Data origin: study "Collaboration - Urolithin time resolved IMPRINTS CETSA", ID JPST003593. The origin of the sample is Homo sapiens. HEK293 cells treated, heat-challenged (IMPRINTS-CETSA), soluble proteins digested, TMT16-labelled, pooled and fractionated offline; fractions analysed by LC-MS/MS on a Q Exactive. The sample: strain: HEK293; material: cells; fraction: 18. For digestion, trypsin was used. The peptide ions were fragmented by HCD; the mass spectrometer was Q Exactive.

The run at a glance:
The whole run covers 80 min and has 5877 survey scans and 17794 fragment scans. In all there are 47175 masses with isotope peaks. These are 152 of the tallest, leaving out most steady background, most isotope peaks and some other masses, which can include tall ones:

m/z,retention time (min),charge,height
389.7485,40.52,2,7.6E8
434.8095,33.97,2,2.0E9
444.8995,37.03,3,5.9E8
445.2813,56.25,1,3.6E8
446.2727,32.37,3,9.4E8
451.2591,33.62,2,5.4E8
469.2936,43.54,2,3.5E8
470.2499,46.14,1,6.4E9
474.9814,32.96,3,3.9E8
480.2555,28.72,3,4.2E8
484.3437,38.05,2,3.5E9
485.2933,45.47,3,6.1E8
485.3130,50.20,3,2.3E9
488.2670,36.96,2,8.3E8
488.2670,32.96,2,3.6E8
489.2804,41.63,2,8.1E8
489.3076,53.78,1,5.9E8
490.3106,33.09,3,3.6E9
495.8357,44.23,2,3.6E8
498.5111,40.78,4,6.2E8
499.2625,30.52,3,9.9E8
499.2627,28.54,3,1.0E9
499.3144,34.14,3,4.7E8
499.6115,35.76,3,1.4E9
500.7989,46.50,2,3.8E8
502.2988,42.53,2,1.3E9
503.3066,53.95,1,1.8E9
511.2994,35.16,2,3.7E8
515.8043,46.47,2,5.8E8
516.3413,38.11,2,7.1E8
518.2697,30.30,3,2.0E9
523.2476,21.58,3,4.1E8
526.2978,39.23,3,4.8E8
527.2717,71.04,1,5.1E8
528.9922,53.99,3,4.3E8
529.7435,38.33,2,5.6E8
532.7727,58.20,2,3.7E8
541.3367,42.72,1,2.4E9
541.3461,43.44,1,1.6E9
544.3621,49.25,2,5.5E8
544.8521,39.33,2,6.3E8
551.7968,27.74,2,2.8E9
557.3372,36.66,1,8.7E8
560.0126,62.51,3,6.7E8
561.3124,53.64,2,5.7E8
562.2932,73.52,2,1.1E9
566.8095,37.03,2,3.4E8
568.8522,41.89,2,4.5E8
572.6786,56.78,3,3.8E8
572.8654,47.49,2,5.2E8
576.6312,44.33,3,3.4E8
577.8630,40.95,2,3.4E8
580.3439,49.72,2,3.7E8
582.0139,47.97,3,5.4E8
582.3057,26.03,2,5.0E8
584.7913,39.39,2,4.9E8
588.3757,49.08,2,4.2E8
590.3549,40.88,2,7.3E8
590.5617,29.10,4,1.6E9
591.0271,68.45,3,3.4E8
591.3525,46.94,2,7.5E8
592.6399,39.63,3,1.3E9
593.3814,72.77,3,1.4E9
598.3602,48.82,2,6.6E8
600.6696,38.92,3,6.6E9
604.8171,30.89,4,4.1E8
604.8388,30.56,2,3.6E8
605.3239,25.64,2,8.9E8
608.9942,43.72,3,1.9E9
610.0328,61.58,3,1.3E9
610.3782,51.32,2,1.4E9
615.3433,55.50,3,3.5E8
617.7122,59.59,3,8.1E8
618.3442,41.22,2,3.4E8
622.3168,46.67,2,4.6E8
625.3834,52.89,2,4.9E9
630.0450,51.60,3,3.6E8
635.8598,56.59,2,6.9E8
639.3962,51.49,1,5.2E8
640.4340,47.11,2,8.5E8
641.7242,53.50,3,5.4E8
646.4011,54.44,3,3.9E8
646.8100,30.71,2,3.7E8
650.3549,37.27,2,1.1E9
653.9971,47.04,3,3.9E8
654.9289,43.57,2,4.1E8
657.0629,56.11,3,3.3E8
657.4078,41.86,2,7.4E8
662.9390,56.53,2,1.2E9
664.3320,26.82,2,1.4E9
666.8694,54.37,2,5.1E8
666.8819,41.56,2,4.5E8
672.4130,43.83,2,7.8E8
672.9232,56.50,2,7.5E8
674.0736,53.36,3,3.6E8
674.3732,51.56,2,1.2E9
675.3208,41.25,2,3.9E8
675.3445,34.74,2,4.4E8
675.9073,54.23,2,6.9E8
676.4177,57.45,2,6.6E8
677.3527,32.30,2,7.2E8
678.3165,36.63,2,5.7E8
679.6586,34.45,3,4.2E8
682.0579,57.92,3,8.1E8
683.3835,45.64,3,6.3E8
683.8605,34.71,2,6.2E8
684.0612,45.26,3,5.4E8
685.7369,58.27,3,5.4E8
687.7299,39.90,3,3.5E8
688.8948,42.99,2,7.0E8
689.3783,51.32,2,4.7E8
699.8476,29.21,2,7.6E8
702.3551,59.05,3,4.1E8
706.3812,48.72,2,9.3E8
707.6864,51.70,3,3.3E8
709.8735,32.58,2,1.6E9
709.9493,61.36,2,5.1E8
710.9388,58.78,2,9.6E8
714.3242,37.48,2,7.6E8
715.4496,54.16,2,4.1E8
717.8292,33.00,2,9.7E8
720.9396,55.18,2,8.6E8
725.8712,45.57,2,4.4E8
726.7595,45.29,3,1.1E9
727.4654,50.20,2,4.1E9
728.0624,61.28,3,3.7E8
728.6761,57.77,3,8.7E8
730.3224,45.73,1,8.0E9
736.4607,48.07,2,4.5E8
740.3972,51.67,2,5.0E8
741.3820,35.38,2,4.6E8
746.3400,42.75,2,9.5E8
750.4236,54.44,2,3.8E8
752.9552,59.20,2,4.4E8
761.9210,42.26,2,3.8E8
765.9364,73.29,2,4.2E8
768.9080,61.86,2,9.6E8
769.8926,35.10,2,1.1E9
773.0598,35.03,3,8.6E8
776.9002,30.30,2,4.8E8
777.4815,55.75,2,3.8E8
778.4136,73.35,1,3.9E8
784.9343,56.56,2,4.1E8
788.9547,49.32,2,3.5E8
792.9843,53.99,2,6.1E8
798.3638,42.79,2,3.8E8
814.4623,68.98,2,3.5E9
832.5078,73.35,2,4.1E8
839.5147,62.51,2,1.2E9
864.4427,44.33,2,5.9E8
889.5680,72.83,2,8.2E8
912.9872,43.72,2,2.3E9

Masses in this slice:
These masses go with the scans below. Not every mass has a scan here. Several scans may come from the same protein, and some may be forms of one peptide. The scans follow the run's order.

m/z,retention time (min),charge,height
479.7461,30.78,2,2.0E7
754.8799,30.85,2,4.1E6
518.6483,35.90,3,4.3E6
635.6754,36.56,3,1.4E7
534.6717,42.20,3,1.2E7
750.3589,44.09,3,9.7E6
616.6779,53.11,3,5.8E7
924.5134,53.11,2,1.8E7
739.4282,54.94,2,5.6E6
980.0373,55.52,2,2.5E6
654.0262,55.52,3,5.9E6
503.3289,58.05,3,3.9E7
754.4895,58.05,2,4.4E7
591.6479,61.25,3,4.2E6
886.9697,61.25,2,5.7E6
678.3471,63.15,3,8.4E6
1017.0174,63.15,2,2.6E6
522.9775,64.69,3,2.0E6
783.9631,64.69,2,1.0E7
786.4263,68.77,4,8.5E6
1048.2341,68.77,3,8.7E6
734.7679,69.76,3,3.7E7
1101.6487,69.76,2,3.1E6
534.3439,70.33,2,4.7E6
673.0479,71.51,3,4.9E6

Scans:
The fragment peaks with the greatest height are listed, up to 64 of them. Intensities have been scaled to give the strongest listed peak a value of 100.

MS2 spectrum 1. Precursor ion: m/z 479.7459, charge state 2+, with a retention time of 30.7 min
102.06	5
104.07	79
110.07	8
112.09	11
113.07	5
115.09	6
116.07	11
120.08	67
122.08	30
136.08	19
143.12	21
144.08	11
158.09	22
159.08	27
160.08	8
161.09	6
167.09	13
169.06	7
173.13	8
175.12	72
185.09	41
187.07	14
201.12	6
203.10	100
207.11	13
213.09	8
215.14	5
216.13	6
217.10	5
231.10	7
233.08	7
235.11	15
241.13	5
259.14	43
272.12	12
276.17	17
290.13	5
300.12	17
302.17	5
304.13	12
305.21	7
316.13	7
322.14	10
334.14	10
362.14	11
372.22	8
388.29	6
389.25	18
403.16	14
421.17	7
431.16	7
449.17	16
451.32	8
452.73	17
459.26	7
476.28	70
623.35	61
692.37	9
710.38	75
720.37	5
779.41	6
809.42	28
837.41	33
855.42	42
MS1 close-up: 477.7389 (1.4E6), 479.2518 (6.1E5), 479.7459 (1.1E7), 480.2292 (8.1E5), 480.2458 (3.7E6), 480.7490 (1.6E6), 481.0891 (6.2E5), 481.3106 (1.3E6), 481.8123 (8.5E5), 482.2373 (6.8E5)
Explained peaks: -
Matches: no reliable match

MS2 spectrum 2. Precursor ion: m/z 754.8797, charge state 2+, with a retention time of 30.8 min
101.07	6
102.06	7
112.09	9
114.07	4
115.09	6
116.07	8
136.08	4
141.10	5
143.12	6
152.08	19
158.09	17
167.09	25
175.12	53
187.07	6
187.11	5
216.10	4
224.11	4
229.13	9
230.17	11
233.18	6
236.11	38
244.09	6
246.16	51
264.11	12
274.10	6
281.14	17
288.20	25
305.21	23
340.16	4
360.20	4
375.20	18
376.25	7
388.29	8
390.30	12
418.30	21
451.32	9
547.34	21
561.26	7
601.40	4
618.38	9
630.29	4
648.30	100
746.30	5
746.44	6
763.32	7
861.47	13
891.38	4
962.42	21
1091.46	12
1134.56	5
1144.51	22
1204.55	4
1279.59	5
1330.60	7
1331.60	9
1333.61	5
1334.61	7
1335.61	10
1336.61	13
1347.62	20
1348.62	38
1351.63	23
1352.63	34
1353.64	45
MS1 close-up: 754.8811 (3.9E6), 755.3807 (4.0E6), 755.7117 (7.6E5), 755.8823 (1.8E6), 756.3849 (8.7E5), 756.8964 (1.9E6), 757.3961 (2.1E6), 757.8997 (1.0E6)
Explained peaks: 175.12 y1 +R, 246.16 y2 +A, 375.20 y3 +E, 561.26 y5 +GE, 281.14 y5(2+), 648.30 y6 +S, 763.32 y7 +D, 891.38 y8 +Q, 962.42 y9 +A, 1091.46 y10 +E, 418.30 b1 +(+304.21)-L, 547.34 b2 +E, 618.38 b3 +A, 746.44 b4 +Q, 861.47 b5 +D, 1134.56 b8 +SGE, 158.09 y1-17, 229.13 y2-17, 630.29 y6-18, 746.30 y7-17, 390.30 a1, 187.07 int GE, 216.10 int QD-28, 244.09 int QD, 274.10 int SGE, 101.07 Imm-Q, 102.06 Imm-E, 112.09 Imm-R-17, 305.21 intact tag
Matches:
- (+304.21)-LEAQDSGEEAR [very high]
From: Protein ELYS (AHCTF1, Q8WYP5)

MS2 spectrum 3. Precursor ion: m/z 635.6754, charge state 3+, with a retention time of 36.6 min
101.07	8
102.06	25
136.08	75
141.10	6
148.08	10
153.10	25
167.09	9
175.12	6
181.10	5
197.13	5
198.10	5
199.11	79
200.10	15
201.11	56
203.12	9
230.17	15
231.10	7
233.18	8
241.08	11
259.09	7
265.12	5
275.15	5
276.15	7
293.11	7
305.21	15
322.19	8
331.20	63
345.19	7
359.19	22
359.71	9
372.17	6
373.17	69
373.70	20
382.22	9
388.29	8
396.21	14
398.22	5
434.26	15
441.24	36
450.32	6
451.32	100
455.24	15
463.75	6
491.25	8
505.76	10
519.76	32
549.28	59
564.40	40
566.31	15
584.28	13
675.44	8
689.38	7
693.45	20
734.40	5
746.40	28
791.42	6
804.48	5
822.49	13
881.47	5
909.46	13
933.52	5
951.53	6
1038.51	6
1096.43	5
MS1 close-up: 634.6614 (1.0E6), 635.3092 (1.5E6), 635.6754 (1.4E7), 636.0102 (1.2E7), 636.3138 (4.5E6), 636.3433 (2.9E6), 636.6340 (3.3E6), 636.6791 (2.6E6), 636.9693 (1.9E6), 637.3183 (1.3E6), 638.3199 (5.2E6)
Explained peaks: -
Matches: none found

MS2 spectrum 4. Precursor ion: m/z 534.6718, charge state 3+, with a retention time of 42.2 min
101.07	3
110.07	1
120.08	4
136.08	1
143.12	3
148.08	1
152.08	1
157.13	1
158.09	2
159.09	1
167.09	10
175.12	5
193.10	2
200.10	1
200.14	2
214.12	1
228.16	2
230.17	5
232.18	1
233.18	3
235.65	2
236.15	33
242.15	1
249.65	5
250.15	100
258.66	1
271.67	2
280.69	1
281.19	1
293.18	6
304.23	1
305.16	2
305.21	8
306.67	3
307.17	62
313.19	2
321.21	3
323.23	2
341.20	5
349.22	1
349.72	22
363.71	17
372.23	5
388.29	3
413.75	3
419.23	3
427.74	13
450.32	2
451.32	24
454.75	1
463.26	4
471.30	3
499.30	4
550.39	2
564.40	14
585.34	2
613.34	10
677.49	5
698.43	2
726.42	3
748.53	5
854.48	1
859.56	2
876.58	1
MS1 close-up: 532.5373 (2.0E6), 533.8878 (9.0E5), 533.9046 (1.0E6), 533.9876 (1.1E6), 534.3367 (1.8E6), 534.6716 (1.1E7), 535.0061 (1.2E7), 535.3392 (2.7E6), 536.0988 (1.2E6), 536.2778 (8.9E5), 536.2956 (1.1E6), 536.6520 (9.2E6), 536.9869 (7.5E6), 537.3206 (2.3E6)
Explained peaks: 451.32 y1 +K(+304.21), 564.40 y2 +L, 677.49 y3 +L, 748.53 y4 +A, 876.58 y5 +Q, 499.30 b1 +(+304.21)-H(+57.02), 250.15 b1(2+), 613.34 b2 +N, 307.17 b2(2+), 726.42 b3 +I, 363.71 b3(2+), 854.48 b4 +Q, 427.74 b4(2+), 463.26 b5(2+) +A, 859.56 y5-17, 419.23 b4-17(2+), 454.75 b5-17(2+), 471.30 a1, 585.34 a2, 698.43 a3, 200.10 int QA, 242.15 int IQ, 313.19 int IQA, 101.07 Imm-Q, 110.07 Imm-H, 305.21 intact tag
Matches:
- (+304.21)-H(+57.02)NIQALLK(+304.21) [high]
From: cAMP-dependent protein kinase type I-alpha regulatory subunit (PRKAR1A, P10644)

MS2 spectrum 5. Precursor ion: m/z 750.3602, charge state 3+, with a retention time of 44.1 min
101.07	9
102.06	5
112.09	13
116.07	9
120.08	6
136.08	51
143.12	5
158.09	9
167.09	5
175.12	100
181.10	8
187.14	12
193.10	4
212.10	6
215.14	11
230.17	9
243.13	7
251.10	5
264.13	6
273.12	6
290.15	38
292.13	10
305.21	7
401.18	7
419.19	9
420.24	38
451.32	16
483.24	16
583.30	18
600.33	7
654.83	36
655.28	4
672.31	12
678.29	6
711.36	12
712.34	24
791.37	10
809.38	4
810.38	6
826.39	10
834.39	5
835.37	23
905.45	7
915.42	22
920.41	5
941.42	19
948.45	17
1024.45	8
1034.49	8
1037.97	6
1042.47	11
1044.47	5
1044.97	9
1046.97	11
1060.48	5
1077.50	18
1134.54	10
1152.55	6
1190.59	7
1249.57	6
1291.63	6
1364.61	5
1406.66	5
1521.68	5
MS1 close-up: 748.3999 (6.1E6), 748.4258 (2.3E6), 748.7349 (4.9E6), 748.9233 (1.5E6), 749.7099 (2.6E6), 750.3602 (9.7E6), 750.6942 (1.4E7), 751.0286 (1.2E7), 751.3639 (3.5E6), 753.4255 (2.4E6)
Explained peaks: 175.12 y1 +R, 290.15 y2 +D, 419.19 y3 +E, 483.24 y7(2+), 654.83 y10(2+) +TLE, 712.34 y11(2+) +D, 915.42 y14(2+) +YQD, 420.24 b1 +(+304.21)-D, 583.30 b2 +Y, 711.36 b3 +Q, 826.39 b4 +D, 941.42 b5 +D, 1042.47 b6 +T, 158.09 y1-17, 273.12 y2-17, 401.18 y3-18, 672.31 y5-17, 834.39 y6-18, 835.37 y6-17, 948.45 y7-17, 1077.50 y8-17, 1190.59 y9-17, 1291.63 y10-17, 1406.66 y11-17, 1521.68 y12-17, 1024.45 b6-18, 187.14 int TL-28, 215.14 int TL, 243.13 int LE, 264.13 int YQ-28, 292.13 int YQ, 101.07 Imm-Q, 102.06 Imm-E, 112.09 Imm-R-17, 136.08 Imm-Y, 305.21 intact tag
Matches:
- (+304.21)-DYQDDTLELYNREDR [very high]
From: YLP motif-containing protein 1 (YLPM1, P49750)

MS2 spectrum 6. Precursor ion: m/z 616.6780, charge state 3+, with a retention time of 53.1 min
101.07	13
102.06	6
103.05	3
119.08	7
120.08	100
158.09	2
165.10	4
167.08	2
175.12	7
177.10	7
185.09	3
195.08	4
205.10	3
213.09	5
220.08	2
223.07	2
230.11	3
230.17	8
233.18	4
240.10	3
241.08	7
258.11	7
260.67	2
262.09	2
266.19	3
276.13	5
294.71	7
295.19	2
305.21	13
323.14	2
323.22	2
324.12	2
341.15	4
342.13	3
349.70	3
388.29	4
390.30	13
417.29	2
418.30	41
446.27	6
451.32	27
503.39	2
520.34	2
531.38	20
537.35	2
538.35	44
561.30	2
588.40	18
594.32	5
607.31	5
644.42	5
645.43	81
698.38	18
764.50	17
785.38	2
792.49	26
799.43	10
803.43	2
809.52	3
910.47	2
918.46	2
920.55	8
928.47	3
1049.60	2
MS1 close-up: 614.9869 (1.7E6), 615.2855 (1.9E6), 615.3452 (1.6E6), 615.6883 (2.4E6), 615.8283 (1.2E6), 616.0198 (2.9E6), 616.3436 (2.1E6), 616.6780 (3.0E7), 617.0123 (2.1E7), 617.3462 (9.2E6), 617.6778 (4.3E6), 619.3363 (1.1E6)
Explained peaks: 451.32 y1 +K(+304.21), 538.35 y2 +S, 698.38 y3 +C(+57.02), 349.70 y3(2+), 799.43 y4 +T, 928.47 y5 +E, 418.30 b1 +(+304.21)-L, 531.38 b2 +L, 588.40 b3 +G, 645.43 b4 +G, 792.49 b5 +F, 920.55 b6 +Q, 1049.60 b7 +E, 520.34 y2-18, 260.67 y2-18(2+), 910.47 y5-18, 390.30 a1, 503.39 a2, 764.50 a5, 177.10 int GF-28, 205.10 int GF, 230.11 int QE-28, 240.10 int QE-18, 258.11 int QE, 262.09 int TC(+57.02), 276.13 int FQ, 101.07 Imm-Q, 102.06 Imm-E, 120.08 Imm-F, 305.21 intact tag
Matches:
- (+304.21)-LLGGFQETC(+57.02)SK(+304.21) [very high]
From: Guanine nucleotide-binding protein-like 3 (GNL3, Q9BVP2)

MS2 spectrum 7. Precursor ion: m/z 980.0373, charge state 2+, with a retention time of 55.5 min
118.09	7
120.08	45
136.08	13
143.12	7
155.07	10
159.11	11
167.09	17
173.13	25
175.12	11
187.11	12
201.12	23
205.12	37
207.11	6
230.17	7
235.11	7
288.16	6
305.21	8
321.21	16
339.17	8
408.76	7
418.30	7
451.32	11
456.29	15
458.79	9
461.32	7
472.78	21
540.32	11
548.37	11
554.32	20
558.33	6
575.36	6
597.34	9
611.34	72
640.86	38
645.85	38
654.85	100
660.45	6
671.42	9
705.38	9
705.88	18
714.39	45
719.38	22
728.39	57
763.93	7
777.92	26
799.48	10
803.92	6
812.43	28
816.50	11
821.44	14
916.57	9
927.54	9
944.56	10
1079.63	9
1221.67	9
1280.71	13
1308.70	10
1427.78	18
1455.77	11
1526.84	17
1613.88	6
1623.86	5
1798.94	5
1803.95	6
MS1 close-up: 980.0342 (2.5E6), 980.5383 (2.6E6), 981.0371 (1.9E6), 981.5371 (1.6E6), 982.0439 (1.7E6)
Explained peaks: 118.09 y1 +V, 205.12 y2 +S, 461.32 b1 +(+304.21)-R, 575.36 b2 +N, 816.50 b4 +IQ, 944.56 b5 +Q, 1221.67 b7 +YN, 611.34 b7(2+), 1308.70 b8 +S, 654.85 b8(2+), 1455.77 b9 +F, 728.39 b9(2+), 777.92 b10(2+) +V, 821.44 b11(2+) +S, 187.11 y2-18, 558.33 b2-17, 671.42 b3-17, 799.48 b4-17, 927.54 b5-17, 645.85 b8-18(2+), 719.38 b9-18(2+), 1623.86 b11-18, 812.43 b11-18(2+), 660.45 a3, 916.57 a5, 1280.71 a8, 1427.78 a9, 173.13 int SL-28, 201.12 int SL, 207.11 int SF-28, 235.11 int SF, 288.16 int SLS, 120.08 Imm-F, 136.08 Imm-Y, 305.21 intact tag
Matches:
- (+304.21)-RNIQQYNSFVSLSV [very high]
From: cAMP-dependent protein kinase type I-alpha regulatory subunit (PRKAR1A, P10644)

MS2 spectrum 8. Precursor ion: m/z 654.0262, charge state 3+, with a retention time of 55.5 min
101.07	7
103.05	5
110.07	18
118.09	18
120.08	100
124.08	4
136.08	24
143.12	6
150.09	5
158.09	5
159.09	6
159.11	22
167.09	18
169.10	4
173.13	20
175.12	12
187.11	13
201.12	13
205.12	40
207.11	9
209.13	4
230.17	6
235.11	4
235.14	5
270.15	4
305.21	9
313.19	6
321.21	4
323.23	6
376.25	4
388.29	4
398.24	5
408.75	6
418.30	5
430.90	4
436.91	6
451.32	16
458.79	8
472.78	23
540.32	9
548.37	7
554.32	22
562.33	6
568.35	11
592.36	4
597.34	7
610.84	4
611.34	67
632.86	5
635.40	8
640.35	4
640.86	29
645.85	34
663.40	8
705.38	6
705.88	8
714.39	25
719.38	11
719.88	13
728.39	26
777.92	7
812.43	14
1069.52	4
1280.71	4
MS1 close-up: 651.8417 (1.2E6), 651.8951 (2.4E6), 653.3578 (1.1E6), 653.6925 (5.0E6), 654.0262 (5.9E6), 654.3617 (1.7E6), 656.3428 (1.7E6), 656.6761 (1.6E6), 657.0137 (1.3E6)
Explained peaks: 118.09 y1 +V, 205.12 y2 +S, 408.75 b4(2+), 472.78 b5(2+) +Q, 554.32 b6(2+) +Y, 611.34 b7(2+) +N, 728.39 b9(2+) +SF, 777.92 b10(2+) +V, 187.11 y2-18, 645.85 b8-18(2+), 719.38 b9-18(2+), 812.43 b11-18(2+), 173.13 int SL-28, 201.12 int SL, 207.11 int SF-28, 235.11 int SF, 101.07 Imm-Q, 120.08 Imm-F, 136.08 Imm-Y, 305.21 intact tag, 719.88 b9-18(2+) 13C
Matches:
- (+304.21)-RNIQQYNSFVSLSV isolated at M+1 [very high]
From: cAMP-dependent protein kinase type I-alpha regulatory subunit (PRKAR1A, P10644)

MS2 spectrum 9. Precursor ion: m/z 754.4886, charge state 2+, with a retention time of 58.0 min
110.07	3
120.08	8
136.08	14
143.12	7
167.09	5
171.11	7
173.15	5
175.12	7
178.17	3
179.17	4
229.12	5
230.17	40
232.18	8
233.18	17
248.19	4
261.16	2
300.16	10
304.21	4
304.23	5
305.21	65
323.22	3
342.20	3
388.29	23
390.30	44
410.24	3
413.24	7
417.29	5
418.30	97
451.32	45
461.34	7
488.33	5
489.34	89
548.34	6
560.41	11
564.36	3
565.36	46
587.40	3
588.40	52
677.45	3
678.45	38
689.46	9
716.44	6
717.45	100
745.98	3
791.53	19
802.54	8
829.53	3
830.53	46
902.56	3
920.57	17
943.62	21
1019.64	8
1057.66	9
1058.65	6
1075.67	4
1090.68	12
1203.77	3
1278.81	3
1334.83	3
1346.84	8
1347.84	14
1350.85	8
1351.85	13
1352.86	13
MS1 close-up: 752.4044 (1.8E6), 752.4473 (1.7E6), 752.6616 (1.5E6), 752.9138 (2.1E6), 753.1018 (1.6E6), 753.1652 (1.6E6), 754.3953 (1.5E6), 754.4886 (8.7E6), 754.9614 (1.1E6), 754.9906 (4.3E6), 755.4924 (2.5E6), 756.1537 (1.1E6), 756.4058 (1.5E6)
Explained peaks: 451.32 y1 +K(+304.21), 565.36 y2 +N, 678.45 y3 +L, 791.53 y4 +I, 920.57 y5 +E, 1019.64 y6 +V, 1090.68 y7 +A, 418.30 b1 +(+304.21)-L, 489.34 b2 +A, 588.40 b3 +V, 717.45 b4 +E, 830.53 b5 +I, 943.62 b6 +L, 1057.66 b7 +N, 548.34 y2-17, 902.56 y5-18, 390.30 a1, 461.34 a2, 560.41 a3, 689.46 a4, 802.54 a5, 745.98 prec-17(2+), 143.12 int AV-28, 171.11 int AV, 229.12 int VE, 300.16 int AVE, 342.20 int VEI, 413.24 int AVEI, 305.21 intact tag
Matches:
- (+304.21)-LAVEILNK(+304.21) [very high]
From: Interferon-induced, double-stranded RNA-activated protein kinase (EIF2AK2, P19525)

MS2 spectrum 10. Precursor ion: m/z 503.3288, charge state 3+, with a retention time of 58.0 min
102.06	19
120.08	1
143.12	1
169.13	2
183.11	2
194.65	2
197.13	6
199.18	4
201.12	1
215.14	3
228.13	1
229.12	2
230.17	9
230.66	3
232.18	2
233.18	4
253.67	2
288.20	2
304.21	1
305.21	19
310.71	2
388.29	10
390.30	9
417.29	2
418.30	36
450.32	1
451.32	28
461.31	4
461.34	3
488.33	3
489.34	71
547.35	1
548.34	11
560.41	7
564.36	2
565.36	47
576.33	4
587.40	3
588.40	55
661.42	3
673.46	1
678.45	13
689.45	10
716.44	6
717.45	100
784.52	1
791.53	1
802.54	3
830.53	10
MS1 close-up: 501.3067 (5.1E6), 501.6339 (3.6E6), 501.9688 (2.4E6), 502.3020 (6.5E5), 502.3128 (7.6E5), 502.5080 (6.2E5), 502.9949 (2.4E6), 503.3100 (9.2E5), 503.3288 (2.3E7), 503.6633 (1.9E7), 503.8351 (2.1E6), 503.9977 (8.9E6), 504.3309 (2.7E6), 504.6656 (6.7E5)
The same neutral mass as scan 9, at another charge and at about the same time. Shared peaks include that scan's b2, b3, b4, b5, y1, y2, y3 and y4.
Explained peaks: 451.32 y1 +K(+304.21), 565.36 y2 +N, 678.45 y3 +L, 791.53 y4 +I, 418.30 b1 +(+304.21)-L, 489.34 b2 +A, 588.40 b3 +V, 717.45 b4 +E, 830.53 b5 +I, 547.35 y2-18, 548.34 y2-17, 661.42 y3-17, 390.30 a1, 461.34 a2, 560.41 a3, 689.45 a4, 802.54 a5, 201.12 int VE-28, 228.13 int LN, 229.12 int VE, 102.06 Imm-E, 305.21 intact tag
Matches:
- (+304.21)-LAVEILNK(+304.21) [very high]
From: Interferon-induced, double-stranded RNA-activated protein kinase (EIF2AK2, P19525)

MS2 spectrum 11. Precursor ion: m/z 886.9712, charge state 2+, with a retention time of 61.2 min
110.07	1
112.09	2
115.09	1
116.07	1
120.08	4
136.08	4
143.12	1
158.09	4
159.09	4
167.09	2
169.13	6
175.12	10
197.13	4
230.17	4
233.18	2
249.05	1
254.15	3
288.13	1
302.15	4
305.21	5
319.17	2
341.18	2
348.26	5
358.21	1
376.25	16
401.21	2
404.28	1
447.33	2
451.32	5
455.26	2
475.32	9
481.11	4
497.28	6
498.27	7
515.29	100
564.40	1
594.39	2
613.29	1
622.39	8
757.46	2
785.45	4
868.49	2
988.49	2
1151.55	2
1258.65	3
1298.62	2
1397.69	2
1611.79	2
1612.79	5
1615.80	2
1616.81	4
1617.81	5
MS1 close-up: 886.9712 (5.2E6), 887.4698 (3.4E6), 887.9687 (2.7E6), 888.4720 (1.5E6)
Explained peaks: 175.12 y1 +R, 319.17 y3 +GS, 515.29 y5 +PV, 988.49 y9, 1151.55 y10 +Y, 1298.62 y11 +F, 1397.69 y12 +V, 376.25 b1 +(+304.21)-A, 475.32 b2 +V, 622.39 b3 +F, 785.45 b4 +Y, 1258.65 b8, 158.09 y1-17, 302.15 y3-17, 401.21 y4-17, 497.28 y5-18, 498.27 y5-17, 613.29 y6-17, 868.49 b5-18, 348.26 a1, 447.33 a2, 594.39 a3, 757.46 a4, 169.13 int PV-28, 197.13 int PV, 254.15 int PVG, 288.13 int TW, 341.18 int PVGS, 112.09 Imm-R-17, 120.08 Imm-F, 136.08 Imm-Y, 159.09 Imm-W, 305.21 intact tag
Matches:
- (+304.21)-AVFYTWADPVGSR [very high]
From: Intermembrane lipid transfer protein VPS13A (VPS13A, Q96RL7)

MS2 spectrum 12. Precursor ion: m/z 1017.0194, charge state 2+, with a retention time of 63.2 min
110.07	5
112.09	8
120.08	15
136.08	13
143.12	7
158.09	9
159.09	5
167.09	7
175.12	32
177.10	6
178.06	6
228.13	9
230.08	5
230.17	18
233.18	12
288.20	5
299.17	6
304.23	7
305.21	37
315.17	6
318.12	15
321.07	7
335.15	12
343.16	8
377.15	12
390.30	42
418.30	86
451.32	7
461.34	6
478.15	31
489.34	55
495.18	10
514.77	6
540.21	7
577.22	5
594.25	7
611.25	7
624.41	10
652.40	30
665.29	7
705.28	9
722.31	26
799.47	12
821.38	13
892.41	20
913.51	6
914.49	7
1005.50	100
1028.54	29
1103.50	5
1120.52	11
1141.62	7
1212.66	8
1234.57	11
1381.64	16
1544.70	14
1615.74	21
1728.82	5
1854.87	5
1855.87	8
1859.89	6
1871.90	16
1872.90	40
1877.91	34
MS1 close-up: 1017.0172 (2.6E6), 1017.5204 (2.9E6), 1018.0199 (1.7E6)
Explained peaks: 175.12 y1 +R, 335.15 y2 +C(+57.02), 495.18 y3 +C(+57.02), 594.25 y4 +V, 665.29 y5 +A, 722.31 y6 +G, 821.38 y7 +V, 892.41 y8 +A, 1005.50 y9 +I, 1120.52 y10 +D, 1234.57 y11 +N, 1381.64 y12 +F, 1544.70 y13 +Y, 1615.74 y14 +A, 418.30 b1 +(+304.21)-L, 489.34 b2 +A, 652.40 b3 +Y, 799.47 b4 +F, 913.51 b5 +N, 1028.54 b6 +D, 1141.62 b7 +I, 1212.66 b8 +A, 158.09 y1-17, 318.12 y2-17, 478.15 y3-17, 577.22 y4-17, 705.28 y6-17, 1103.50 y10-17, 390.30 a1, 461.34 a2, 624.41 a3, 228.13 int AVG, 230.08 int ND, 299.17 int AVGA, 321.07 int C(+57.02)C(+57.02), 343.16 int NDI, 377.15 int FND, 540.21 int YFND, 112.09 Imm-R-17, 120.08 Imm-F, 136.08 Imm-Y, 305.21 intact tag
Matches:
- (+304.21)-LAYFNDIAVGAVC(+57.02)C(+57.02)R [very high]
From: N-alpha-acetyltransferase 50 (NAA50, Q9GZZ1)

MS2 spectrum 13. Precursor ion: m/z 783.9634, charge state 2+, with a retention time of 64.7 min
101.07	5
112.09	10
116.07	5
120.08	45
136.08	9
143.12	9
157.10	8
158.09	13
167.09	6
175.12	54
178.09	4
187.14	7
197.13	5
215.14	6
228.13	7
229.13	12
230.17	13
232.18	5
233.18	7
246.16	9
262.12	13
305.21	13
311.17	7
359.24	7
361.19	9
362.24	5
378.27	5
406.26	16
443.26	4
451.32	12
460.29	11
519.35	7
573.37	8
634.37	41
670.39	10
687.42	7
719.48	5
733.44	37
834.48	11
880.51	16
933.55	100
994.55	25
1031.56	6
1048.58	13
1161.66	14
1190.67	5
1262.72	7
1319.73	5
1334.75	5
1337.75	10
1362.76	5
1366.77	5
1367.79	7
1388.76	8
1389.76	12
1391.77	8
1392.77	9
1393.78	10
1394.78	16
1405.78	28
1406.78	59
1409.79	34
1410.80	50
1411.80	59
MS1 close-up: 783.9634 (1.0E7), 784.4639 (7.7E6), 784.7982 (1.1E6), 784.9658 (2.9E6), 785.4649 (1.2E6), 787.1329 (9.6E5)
Explained peaks: 175.12 y1 +R, 246.16 y2 +A, 359.24 y3 +I, 460.29 y4 +T, 573.37 y5 +I, 687.42 y6 +N, 834.48 y7 +F, 933.55 y8 +V, 1048.58 y9 +D, 1161.66 y10 +L, 406.26 b1 +(+304.21)-T, 519.35 b2 +L, 634.37 b3 +D, 733.44 b4 +V, 880.51 b5 +F, 994.55 b6 +N, 158.09 y1-17, 229.13 y2-17, 443.26 y4-17, 670.39 y6-17, 1031.56 y9-17, 1190.67 b8-18, 378.27 a1, 187.14 int IT-28, 197.13 int IT-18, 215.14 int IT, 228.13 int NI, 262.12 int FN, 361.19 int VFN, 112.09 Imm-R-17, 120.08 Imm-F, 305.21 intact tag
Matches:
- (+304.21)-TLDVFNITIAR [very high]
From: Intermembrane lipid transfer protein VPS13A (VPS13A, Q96RL7)

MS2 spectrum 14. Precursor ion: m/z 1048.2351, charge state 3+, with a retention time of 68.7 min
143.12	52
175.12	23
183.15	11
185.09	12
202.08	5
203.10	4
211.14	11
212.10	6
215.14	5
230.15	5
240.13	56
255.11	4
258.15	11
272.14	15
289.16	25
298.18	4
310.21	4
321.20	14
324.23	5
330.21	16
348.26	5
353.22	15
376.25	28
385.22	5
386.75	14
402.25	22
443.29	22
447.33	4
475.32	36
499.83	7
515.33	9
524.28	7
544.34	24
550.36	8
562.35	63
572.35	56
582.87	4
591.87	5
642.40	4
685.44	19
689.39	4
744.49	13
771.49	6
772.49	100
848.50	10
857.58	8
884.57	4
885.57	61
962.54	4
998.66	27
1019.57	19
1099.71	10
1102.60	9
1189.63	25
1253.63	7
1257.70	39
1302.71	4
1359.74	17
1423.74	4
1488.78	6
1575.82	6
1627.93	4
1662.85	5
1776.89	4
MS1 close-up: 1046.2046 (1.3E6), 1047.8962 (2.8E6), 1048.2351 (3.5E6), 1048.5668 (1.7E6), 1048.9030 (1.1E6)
Explained peaks: 175.12 y1 +R, 289.16 y2 +N, 402.25 y3 +I, 515.33 y4 +L, 572.35 y5 +G, 685.44 y6 +I, 848.50 y7 +Y, 962.54 y8 +N, 1019.57 y9 +G, 1253.63 y11 +SM(+15.99), 1423.74 y13 +GL, 376.25 b1 +(+304.21)-A, 475.32 b2 +V, 562.35 b3 +S, 772.49 b5 +PL, 885.57 b6 +L, 998.66 b7 +L, 1099.71 b8 +T, 272.14 y2-17, 385.22 y3-17, 1102.60 y10-64, 1189.63 y11-64, 1302.71 y12-64, 1359.74 y13-64, 1488.78 y14-64, 1575.82 y15-64, 1662.85 y16-64, 1776.89 y17-64, 544.34 b3-18, 348.26 a1, 447.33 a2, 744.49 a5, 857.58 a6, 183.15 int PL-28, 185.09 int SP, 202.08 int NS, 203.10 int TT, 211.14 int PL, 215.14 int LT, 240.13 int GLS-18, 258.15 int GLS, 298.18 int SPL, 324.23 int PLL
Matches:
- (+304.21)-AVSPLLLTTTNSSEGLSM(+15.99)GNYIGLINR isolated at M+1 [very high]
From: Interferon-induced, double-stranded RNA-activated protein kinase (EIF2AK2, P19525)

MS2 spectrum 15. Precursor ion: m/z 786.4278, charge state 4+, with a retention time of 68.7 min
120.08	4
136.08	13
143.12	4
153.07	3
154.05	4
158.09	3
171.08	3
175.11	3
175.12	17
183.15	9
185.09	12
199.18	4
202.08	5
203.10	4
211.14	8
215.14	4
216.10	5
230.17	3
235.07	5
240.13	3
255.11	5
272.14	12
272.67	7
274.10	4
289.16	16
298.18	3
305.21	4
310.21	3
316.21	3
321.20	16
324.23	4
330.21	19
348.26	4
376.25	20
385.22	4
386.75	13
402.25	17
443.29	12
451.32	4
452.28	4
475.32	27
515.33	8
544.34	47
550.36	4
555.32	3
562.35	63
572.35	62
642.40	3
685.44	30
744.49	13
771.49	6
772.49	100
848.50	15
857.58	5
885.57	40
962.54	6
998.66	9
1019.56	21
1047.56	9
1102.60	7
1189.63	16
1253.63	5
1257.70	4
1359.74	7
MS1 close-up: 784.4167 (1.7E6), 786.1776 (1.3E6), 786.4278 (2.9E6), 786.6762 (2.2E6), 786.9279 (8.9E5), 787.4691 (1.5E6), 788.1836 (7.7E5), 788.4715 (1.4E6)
Explained peaks: 175.12 y1 +R, 289.16 y2 +N, 402.25 y3 +I, 515.33 y4 +L, 572.35 y5 +G, 685.44 y6 +I, 848.50 y7 +Y, 962.54 y8 +N, 1019.56 y9 +G, 1253.63 y11 +SM(+15.99), 376.25 b1 +(+304.21)-A, 475.32 b2 +V, 562.35 b3 +S, 772.49 b5 +PL, 885.57 b6 +L, 998.66 b7 +L, 158.09 y1-17, 272.14 y2-17, 385.22 y3-17, 555.32 y5-17, 1102.60 y10-64, 1189.63 y11-64, 1359.74 y13-64, 544.34 b3-18, 348.26 a1, 744.49 a5, 857.58 a6, 175.11 int TT-28, 183.15 int PL-28, 185.09 int SP, 202.08 int NS, 203.10 int TT, 211.14 int PL, 215.14 int LT, 216.10 int TN, 235.07 int SM(+15.99), 274.10 int SEG, 298.18 int SPL, 324.23 int PLL, 136.08 Imm-Y, 305.21 intact tag
Matches:
- (+304.21)-AVSPLLLTTTNSSEGLSM(+15.99)GNYIGLINR isolated at M+1 [very high]
From: Interferon-induced, double-stranded RNA-activated protein kinase (EIF2AK2, P19525)

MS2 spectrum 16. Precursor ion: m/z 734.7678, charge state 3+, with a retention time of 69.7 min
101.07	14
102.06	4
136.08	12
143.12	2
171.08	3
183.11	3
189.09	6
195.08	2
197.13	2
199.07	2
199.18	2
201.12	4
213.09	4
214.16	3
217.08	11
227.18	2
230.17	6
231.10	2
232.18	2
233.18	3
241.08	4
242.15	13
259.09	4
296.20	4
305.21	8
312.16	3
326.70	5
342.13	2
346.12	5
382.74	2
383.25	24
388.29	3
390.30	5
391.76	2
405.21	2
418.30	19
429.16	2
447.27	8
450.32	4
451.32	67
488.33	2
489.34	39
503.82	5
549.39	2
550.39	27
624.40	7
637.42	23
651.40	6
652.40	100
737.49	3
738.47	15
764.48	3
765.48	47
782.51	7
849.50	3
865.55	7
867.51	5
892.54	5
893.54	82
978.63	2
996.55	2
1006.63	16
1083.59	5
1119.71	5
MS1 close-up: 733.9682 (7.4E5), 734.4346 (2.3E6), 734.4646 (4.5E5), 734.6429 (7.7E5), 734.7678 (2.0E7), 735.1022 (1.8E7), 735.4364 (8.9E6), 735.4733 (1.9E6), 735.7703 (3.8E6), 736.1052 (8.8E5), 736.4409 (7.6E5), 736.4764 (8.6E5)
Explained peaks: 451.32 y1 +K(+304.21), 550.39 y2 +V, 637.42 y3 +S, 738.47 y4 +T, 867.51 y5 +E, 996.55 y6 +E, 1083.59 y7 +S, 418.30 b1 +(+304.21)-L, 489.34 b2 +A, 652.40 b3 +Y, 765.48 b4 +L, 893.54 b5 +Q, 1006.63 b6 +I, 1119.71 b7 +L, 849.50 y5-18, 390.30 a1, 624.40 a3, 737.49 a4, 865.55 a5, 978.63 a6, 171.08 int TS-18, 183.11 int LS-18, 189.09 int TS, 199.07 int SE-18, 199.18 int IL-28, 201.12 int LS, 213.09 int ET-18, 214.16 int LQ-28, 217.08 int SE, 227.18 int IL, 231.10 int ET, 241.08 int EE-18, 242.15 int LQ, 259.09 int EE, 346.12 int SEE, 405.21 int YLQ, 101.07 Imm-Q, 102.06 Imm-E, 136.08 Imm-Y, 305.21 intact tag
Matches:
- (+304.21)-LAYLQILSEETSVK(+304.21) [very high]
From: Interferon-induced, double-stranded RNA-activated protein kinase (EIF2AK2, P19525)

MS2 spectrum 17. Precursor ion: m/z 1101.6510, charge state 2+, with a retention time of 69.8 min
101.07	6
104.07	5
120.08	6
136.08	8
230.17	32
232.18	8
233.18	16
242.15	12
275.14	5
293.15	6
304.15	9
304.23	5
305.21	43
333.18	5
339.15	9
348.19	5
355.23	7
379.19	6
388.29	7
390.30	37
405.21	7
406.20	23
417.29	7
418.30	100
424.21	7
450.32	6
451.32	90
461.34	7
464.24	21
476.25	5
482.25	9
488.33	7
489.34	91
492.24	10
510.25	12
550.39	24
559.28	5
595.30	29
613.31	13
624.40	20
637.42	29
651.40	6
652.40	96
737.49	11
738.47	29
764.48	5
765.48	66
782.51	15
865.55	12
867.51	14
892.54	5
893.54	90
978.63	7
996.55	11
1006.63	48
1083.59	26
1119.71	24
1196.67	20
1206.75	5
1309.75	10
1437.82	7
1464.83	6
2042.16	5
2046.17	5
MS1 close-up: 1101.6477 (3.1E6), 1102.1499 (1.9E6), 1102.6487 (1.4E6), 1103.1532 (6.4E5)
Same neutral mass as scan 16, in a different charge state and at about the same time. Recurring here: scan 16's b7, y1, y2, y3, y4, y5, y6 and y7.
Explained peaks: 451.32 y1 +K(+304.21), 550.39 y2 +V, 637.42 y3 +S, 738.47 y4 +T, 867.51 y5 +E, 996.55 y6 +E, 1083.59 y7 +S, 1196.67 y8 +L, 1309.75 y9 +I, 1437.82 y10 +Q, 418.30 b1 +(+304.21)-L, 489.34 b2 +A, 652.40 b3 +Y, 765.48 b4 +L, 893.54 b5 +Q, 1006.63 b6 +I, 1119.71 b7 +L, 1206.75 b8 +S, 1464.83 b10 +EE, 390.30 a1, 461.34 a2, 624.40 a3, 737.49 a4, 865.55 a5, 978.63 a6, 242.15 int LQ, 348.19 int AYL, 355.23 int LQI, 405.21 int YLQ, 476.25 int AYLQ, 101.07 Imm-Q, 136.08 Imm-Y, 305.21 intact tag
Matches:
- (+304.21)-LAYLQILSEETSVK(+304.21) [very high]
From: Interferon-induced, double-stranded RNA-activated protein kinase (EIF2AK2, P19525)

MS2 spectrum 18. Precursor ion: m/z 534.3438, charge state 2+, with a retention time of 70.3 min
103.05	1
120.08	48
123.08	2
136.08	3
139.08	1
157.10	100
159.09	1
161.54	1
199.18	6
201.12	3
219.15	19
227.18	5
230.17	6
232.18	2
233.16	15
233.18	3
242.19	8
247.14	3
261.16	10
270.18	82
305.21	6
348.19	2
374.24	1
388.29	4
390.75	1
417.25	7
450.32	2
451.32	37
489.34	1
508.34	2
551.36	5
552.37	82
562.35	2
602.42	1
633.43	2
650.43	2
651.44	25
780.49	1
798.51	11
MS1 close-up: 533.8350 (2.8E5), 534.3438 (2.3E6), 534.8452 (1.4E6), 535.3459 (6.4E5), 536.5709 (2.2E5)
Explained peaks: 451.32 y1 +K(+304.21), 552.37 y2 +T, 651.44 y3 +V, 798.51 y4 +F, 157.10 b2 +GV, 270.18 b3 +L, 417.25 b4 +F, 633.43 y3-18, 780.49 y4-18, 390.75 y4-18(2+), 242.19 a3, 201.12 int VT, 219.15 int FV-28, 233.16 int LF-28, 247.14 int FV, 261.16 int LF, 348.19 int FVT, 120.08 Imm-F, 305.21 intact tag
Matches:
- GVLFVTK(+304.21) [very high]
From: Intermembrane lipid transfer protein VPS13A (VPS13A, Q96RL7)

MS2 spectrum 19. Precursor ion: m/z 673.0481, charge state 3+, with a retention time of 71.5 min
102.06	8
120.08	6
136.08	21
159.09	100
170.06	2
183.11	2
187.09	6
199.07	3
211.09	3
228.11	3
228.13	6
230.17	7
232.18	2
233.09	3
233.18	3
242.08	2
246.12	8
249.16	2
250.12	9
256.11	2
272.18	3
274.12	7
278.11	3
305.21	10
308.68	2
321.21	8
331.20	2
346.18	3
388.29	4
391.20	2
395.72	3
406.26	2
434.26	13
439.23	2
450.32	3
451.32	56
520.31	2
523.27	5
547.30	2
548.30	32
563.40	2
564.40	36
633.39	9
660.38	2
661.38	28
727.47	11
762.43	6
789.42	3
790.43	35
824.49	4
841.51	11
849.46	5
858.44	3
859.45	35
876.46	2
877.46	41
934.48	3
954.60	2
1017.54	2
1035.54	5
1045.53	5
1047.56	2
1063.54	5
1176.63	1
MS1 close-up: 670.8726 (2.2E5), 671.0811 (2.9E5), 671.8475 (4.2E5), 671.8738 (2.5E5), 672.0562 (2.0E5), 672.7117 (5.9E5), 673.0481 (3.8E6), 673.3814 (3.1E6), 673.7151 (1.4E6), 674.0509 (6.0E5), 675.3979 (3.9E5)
Explained peaks: 451.32 y1 +K(+304.21), 564.40 y2 +L, 727.47 y3 +Y, 841.51 y4 +N, 954.60 y5 +L, 434.26 b1 +(+304.21)-E, 548.30 b2 +N, 661.38 b3 +L, 790.43 b4 +E, 877.46 b5 +S, 1063.54 b6 +W, 1176.63 b7 +L, 824.49 y4-17, 859.45 b5-18, 1045.53 b6-18, 406.26 a1, 520.31 a2, 633.39 a3, 762.43 a4, 849.46 a5, 1035.54 a6, 228.13 int NL, 246.12 int SW-28, 250.12 int NY-28, 256.11 int SW-18, 274.12 int SW, 278.11 int NY, 391.20 int LNY, 102.06 Imm-E, 136.08 Imm-Y, 159.09 Imm-W, 305.21 intact tag
Matches:
- (+304.21)-ENLESWLNYLK(+304.21) [very high]
From: Guanine nucleotide-binding protein-like 3 (GNL3, Q9BVP2)

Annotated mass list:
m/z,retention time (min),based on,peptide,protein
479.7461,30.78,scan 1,unknown,-
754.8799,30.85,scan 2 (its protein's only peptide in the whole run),(+304.21)-LEAQDSGEEAR,AHCTF1 (rests on one peptide)
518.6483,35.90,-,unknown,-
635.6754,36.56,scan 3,unknown,-
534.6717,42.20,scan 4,(+304.21)-H(+57.02)NIQALLK(+304.21),PRKAR1A
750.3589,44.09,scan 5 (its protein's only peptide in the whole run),(+304.21)-DYQDDTLELYNREDR,YLPM1 (rests on one peptide)
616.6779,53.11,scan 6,(+304.21)-LLGGFQETC(+57.02)SK(+304.21),GNL3
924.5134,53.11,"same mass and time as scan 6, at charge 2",(+304.21)-LLGGFQETC(+57.02)SK(+304.21),GNL3
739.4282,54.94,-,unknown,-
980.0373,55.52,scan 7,(+304.21)-RNIQQYNSFVSLSV,PRKAR1A
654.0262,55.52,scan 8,(+304.21)-RNIQQYNSFVSLSV isolated at M+1,PRKAR1A
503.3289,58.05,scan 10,(+304.21)-LAVEILNK(+304.21),EIF2AK2
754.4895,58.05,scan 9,(+304.21)-LAVEILNK(+304.21),EIF2AK2
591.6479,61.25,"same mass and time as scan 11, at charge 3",(+304.21)-AVFYTWADPVGSR,VPS13A
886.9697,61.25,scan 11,(+304.21)-AVFYTWADPVGSR,VPS13A
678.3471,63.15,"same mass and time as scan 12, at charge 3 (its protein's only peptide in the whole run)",(+304.21)-LAYFNDIAVGAVC(+57.02)C(+57.02)R,NAA50 (rests on one peptide)
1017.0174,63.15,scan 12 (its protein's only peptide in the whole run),(+304.21)-LAYFNDIAVGAVC(+57.02)C(+57.02)R,NAA50 (rests on one peptide)
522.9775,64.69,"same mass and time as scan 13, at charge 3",(+304.21)-TLDVFNITIAR,VPS13A
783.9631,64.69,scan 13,(+304.21)-TLDVFNITIAR,VPS13A
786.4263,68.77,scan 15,(+304.21)-AVSPLLLTTTNSSEGLSM(+15.99)GNYIGLINR isolated at M+1,EIF2AK2
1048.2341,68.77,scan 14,(+304.21)-AVSPLLLTTTNSSEGLSM(+15.99)GNYIGLINR isolated at M+1,EIF2AK2
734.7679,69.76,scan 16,(+304.21)-LAYLQILSEETSVK(+304.21),EIF2AK2
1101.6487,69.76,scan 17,(+304.21)-LAYLQILSEETSVK(+304.21),EIF2AK2
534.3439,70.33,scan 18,GVLFVTK(+304.21),VPS13A
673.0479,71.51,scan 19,(+304.21)-ENLESWLNYLK(+304.21),GNL3

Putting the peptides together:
- Scans 4, 7 and 8: 2 peptides of cAMP-dependent protein kinase type I-alpha regulatory subunit (PRKAR1A, P10644). These scans cover residues 25-32 and 368-381 of its 381 residues.
- Scans 6 and 19: 2 peptides of Guanine nucleotide-binding protein-like 3 (GNL3, Q9BVP2). These scans cover residues 186-196 and 243-253 of its 549 residues.
- Scans 9, 10, 14, 15, 16 and 17: 3 peptides of Interferon-induced, double-stranded RNA-activated protein kinase (EIF2AK2, P19525). These scans cover residues 70-77, 81-107 and 160-173 of its 551 residues.
- Scans 11, 13 and 18: 3 peptides of Intermembrane lipid transfer protein VPS13A (VPS13A, Q96RL7). These scans cover residues 392-402, 2444-2456 and 3093-3099 of its 3174 residues.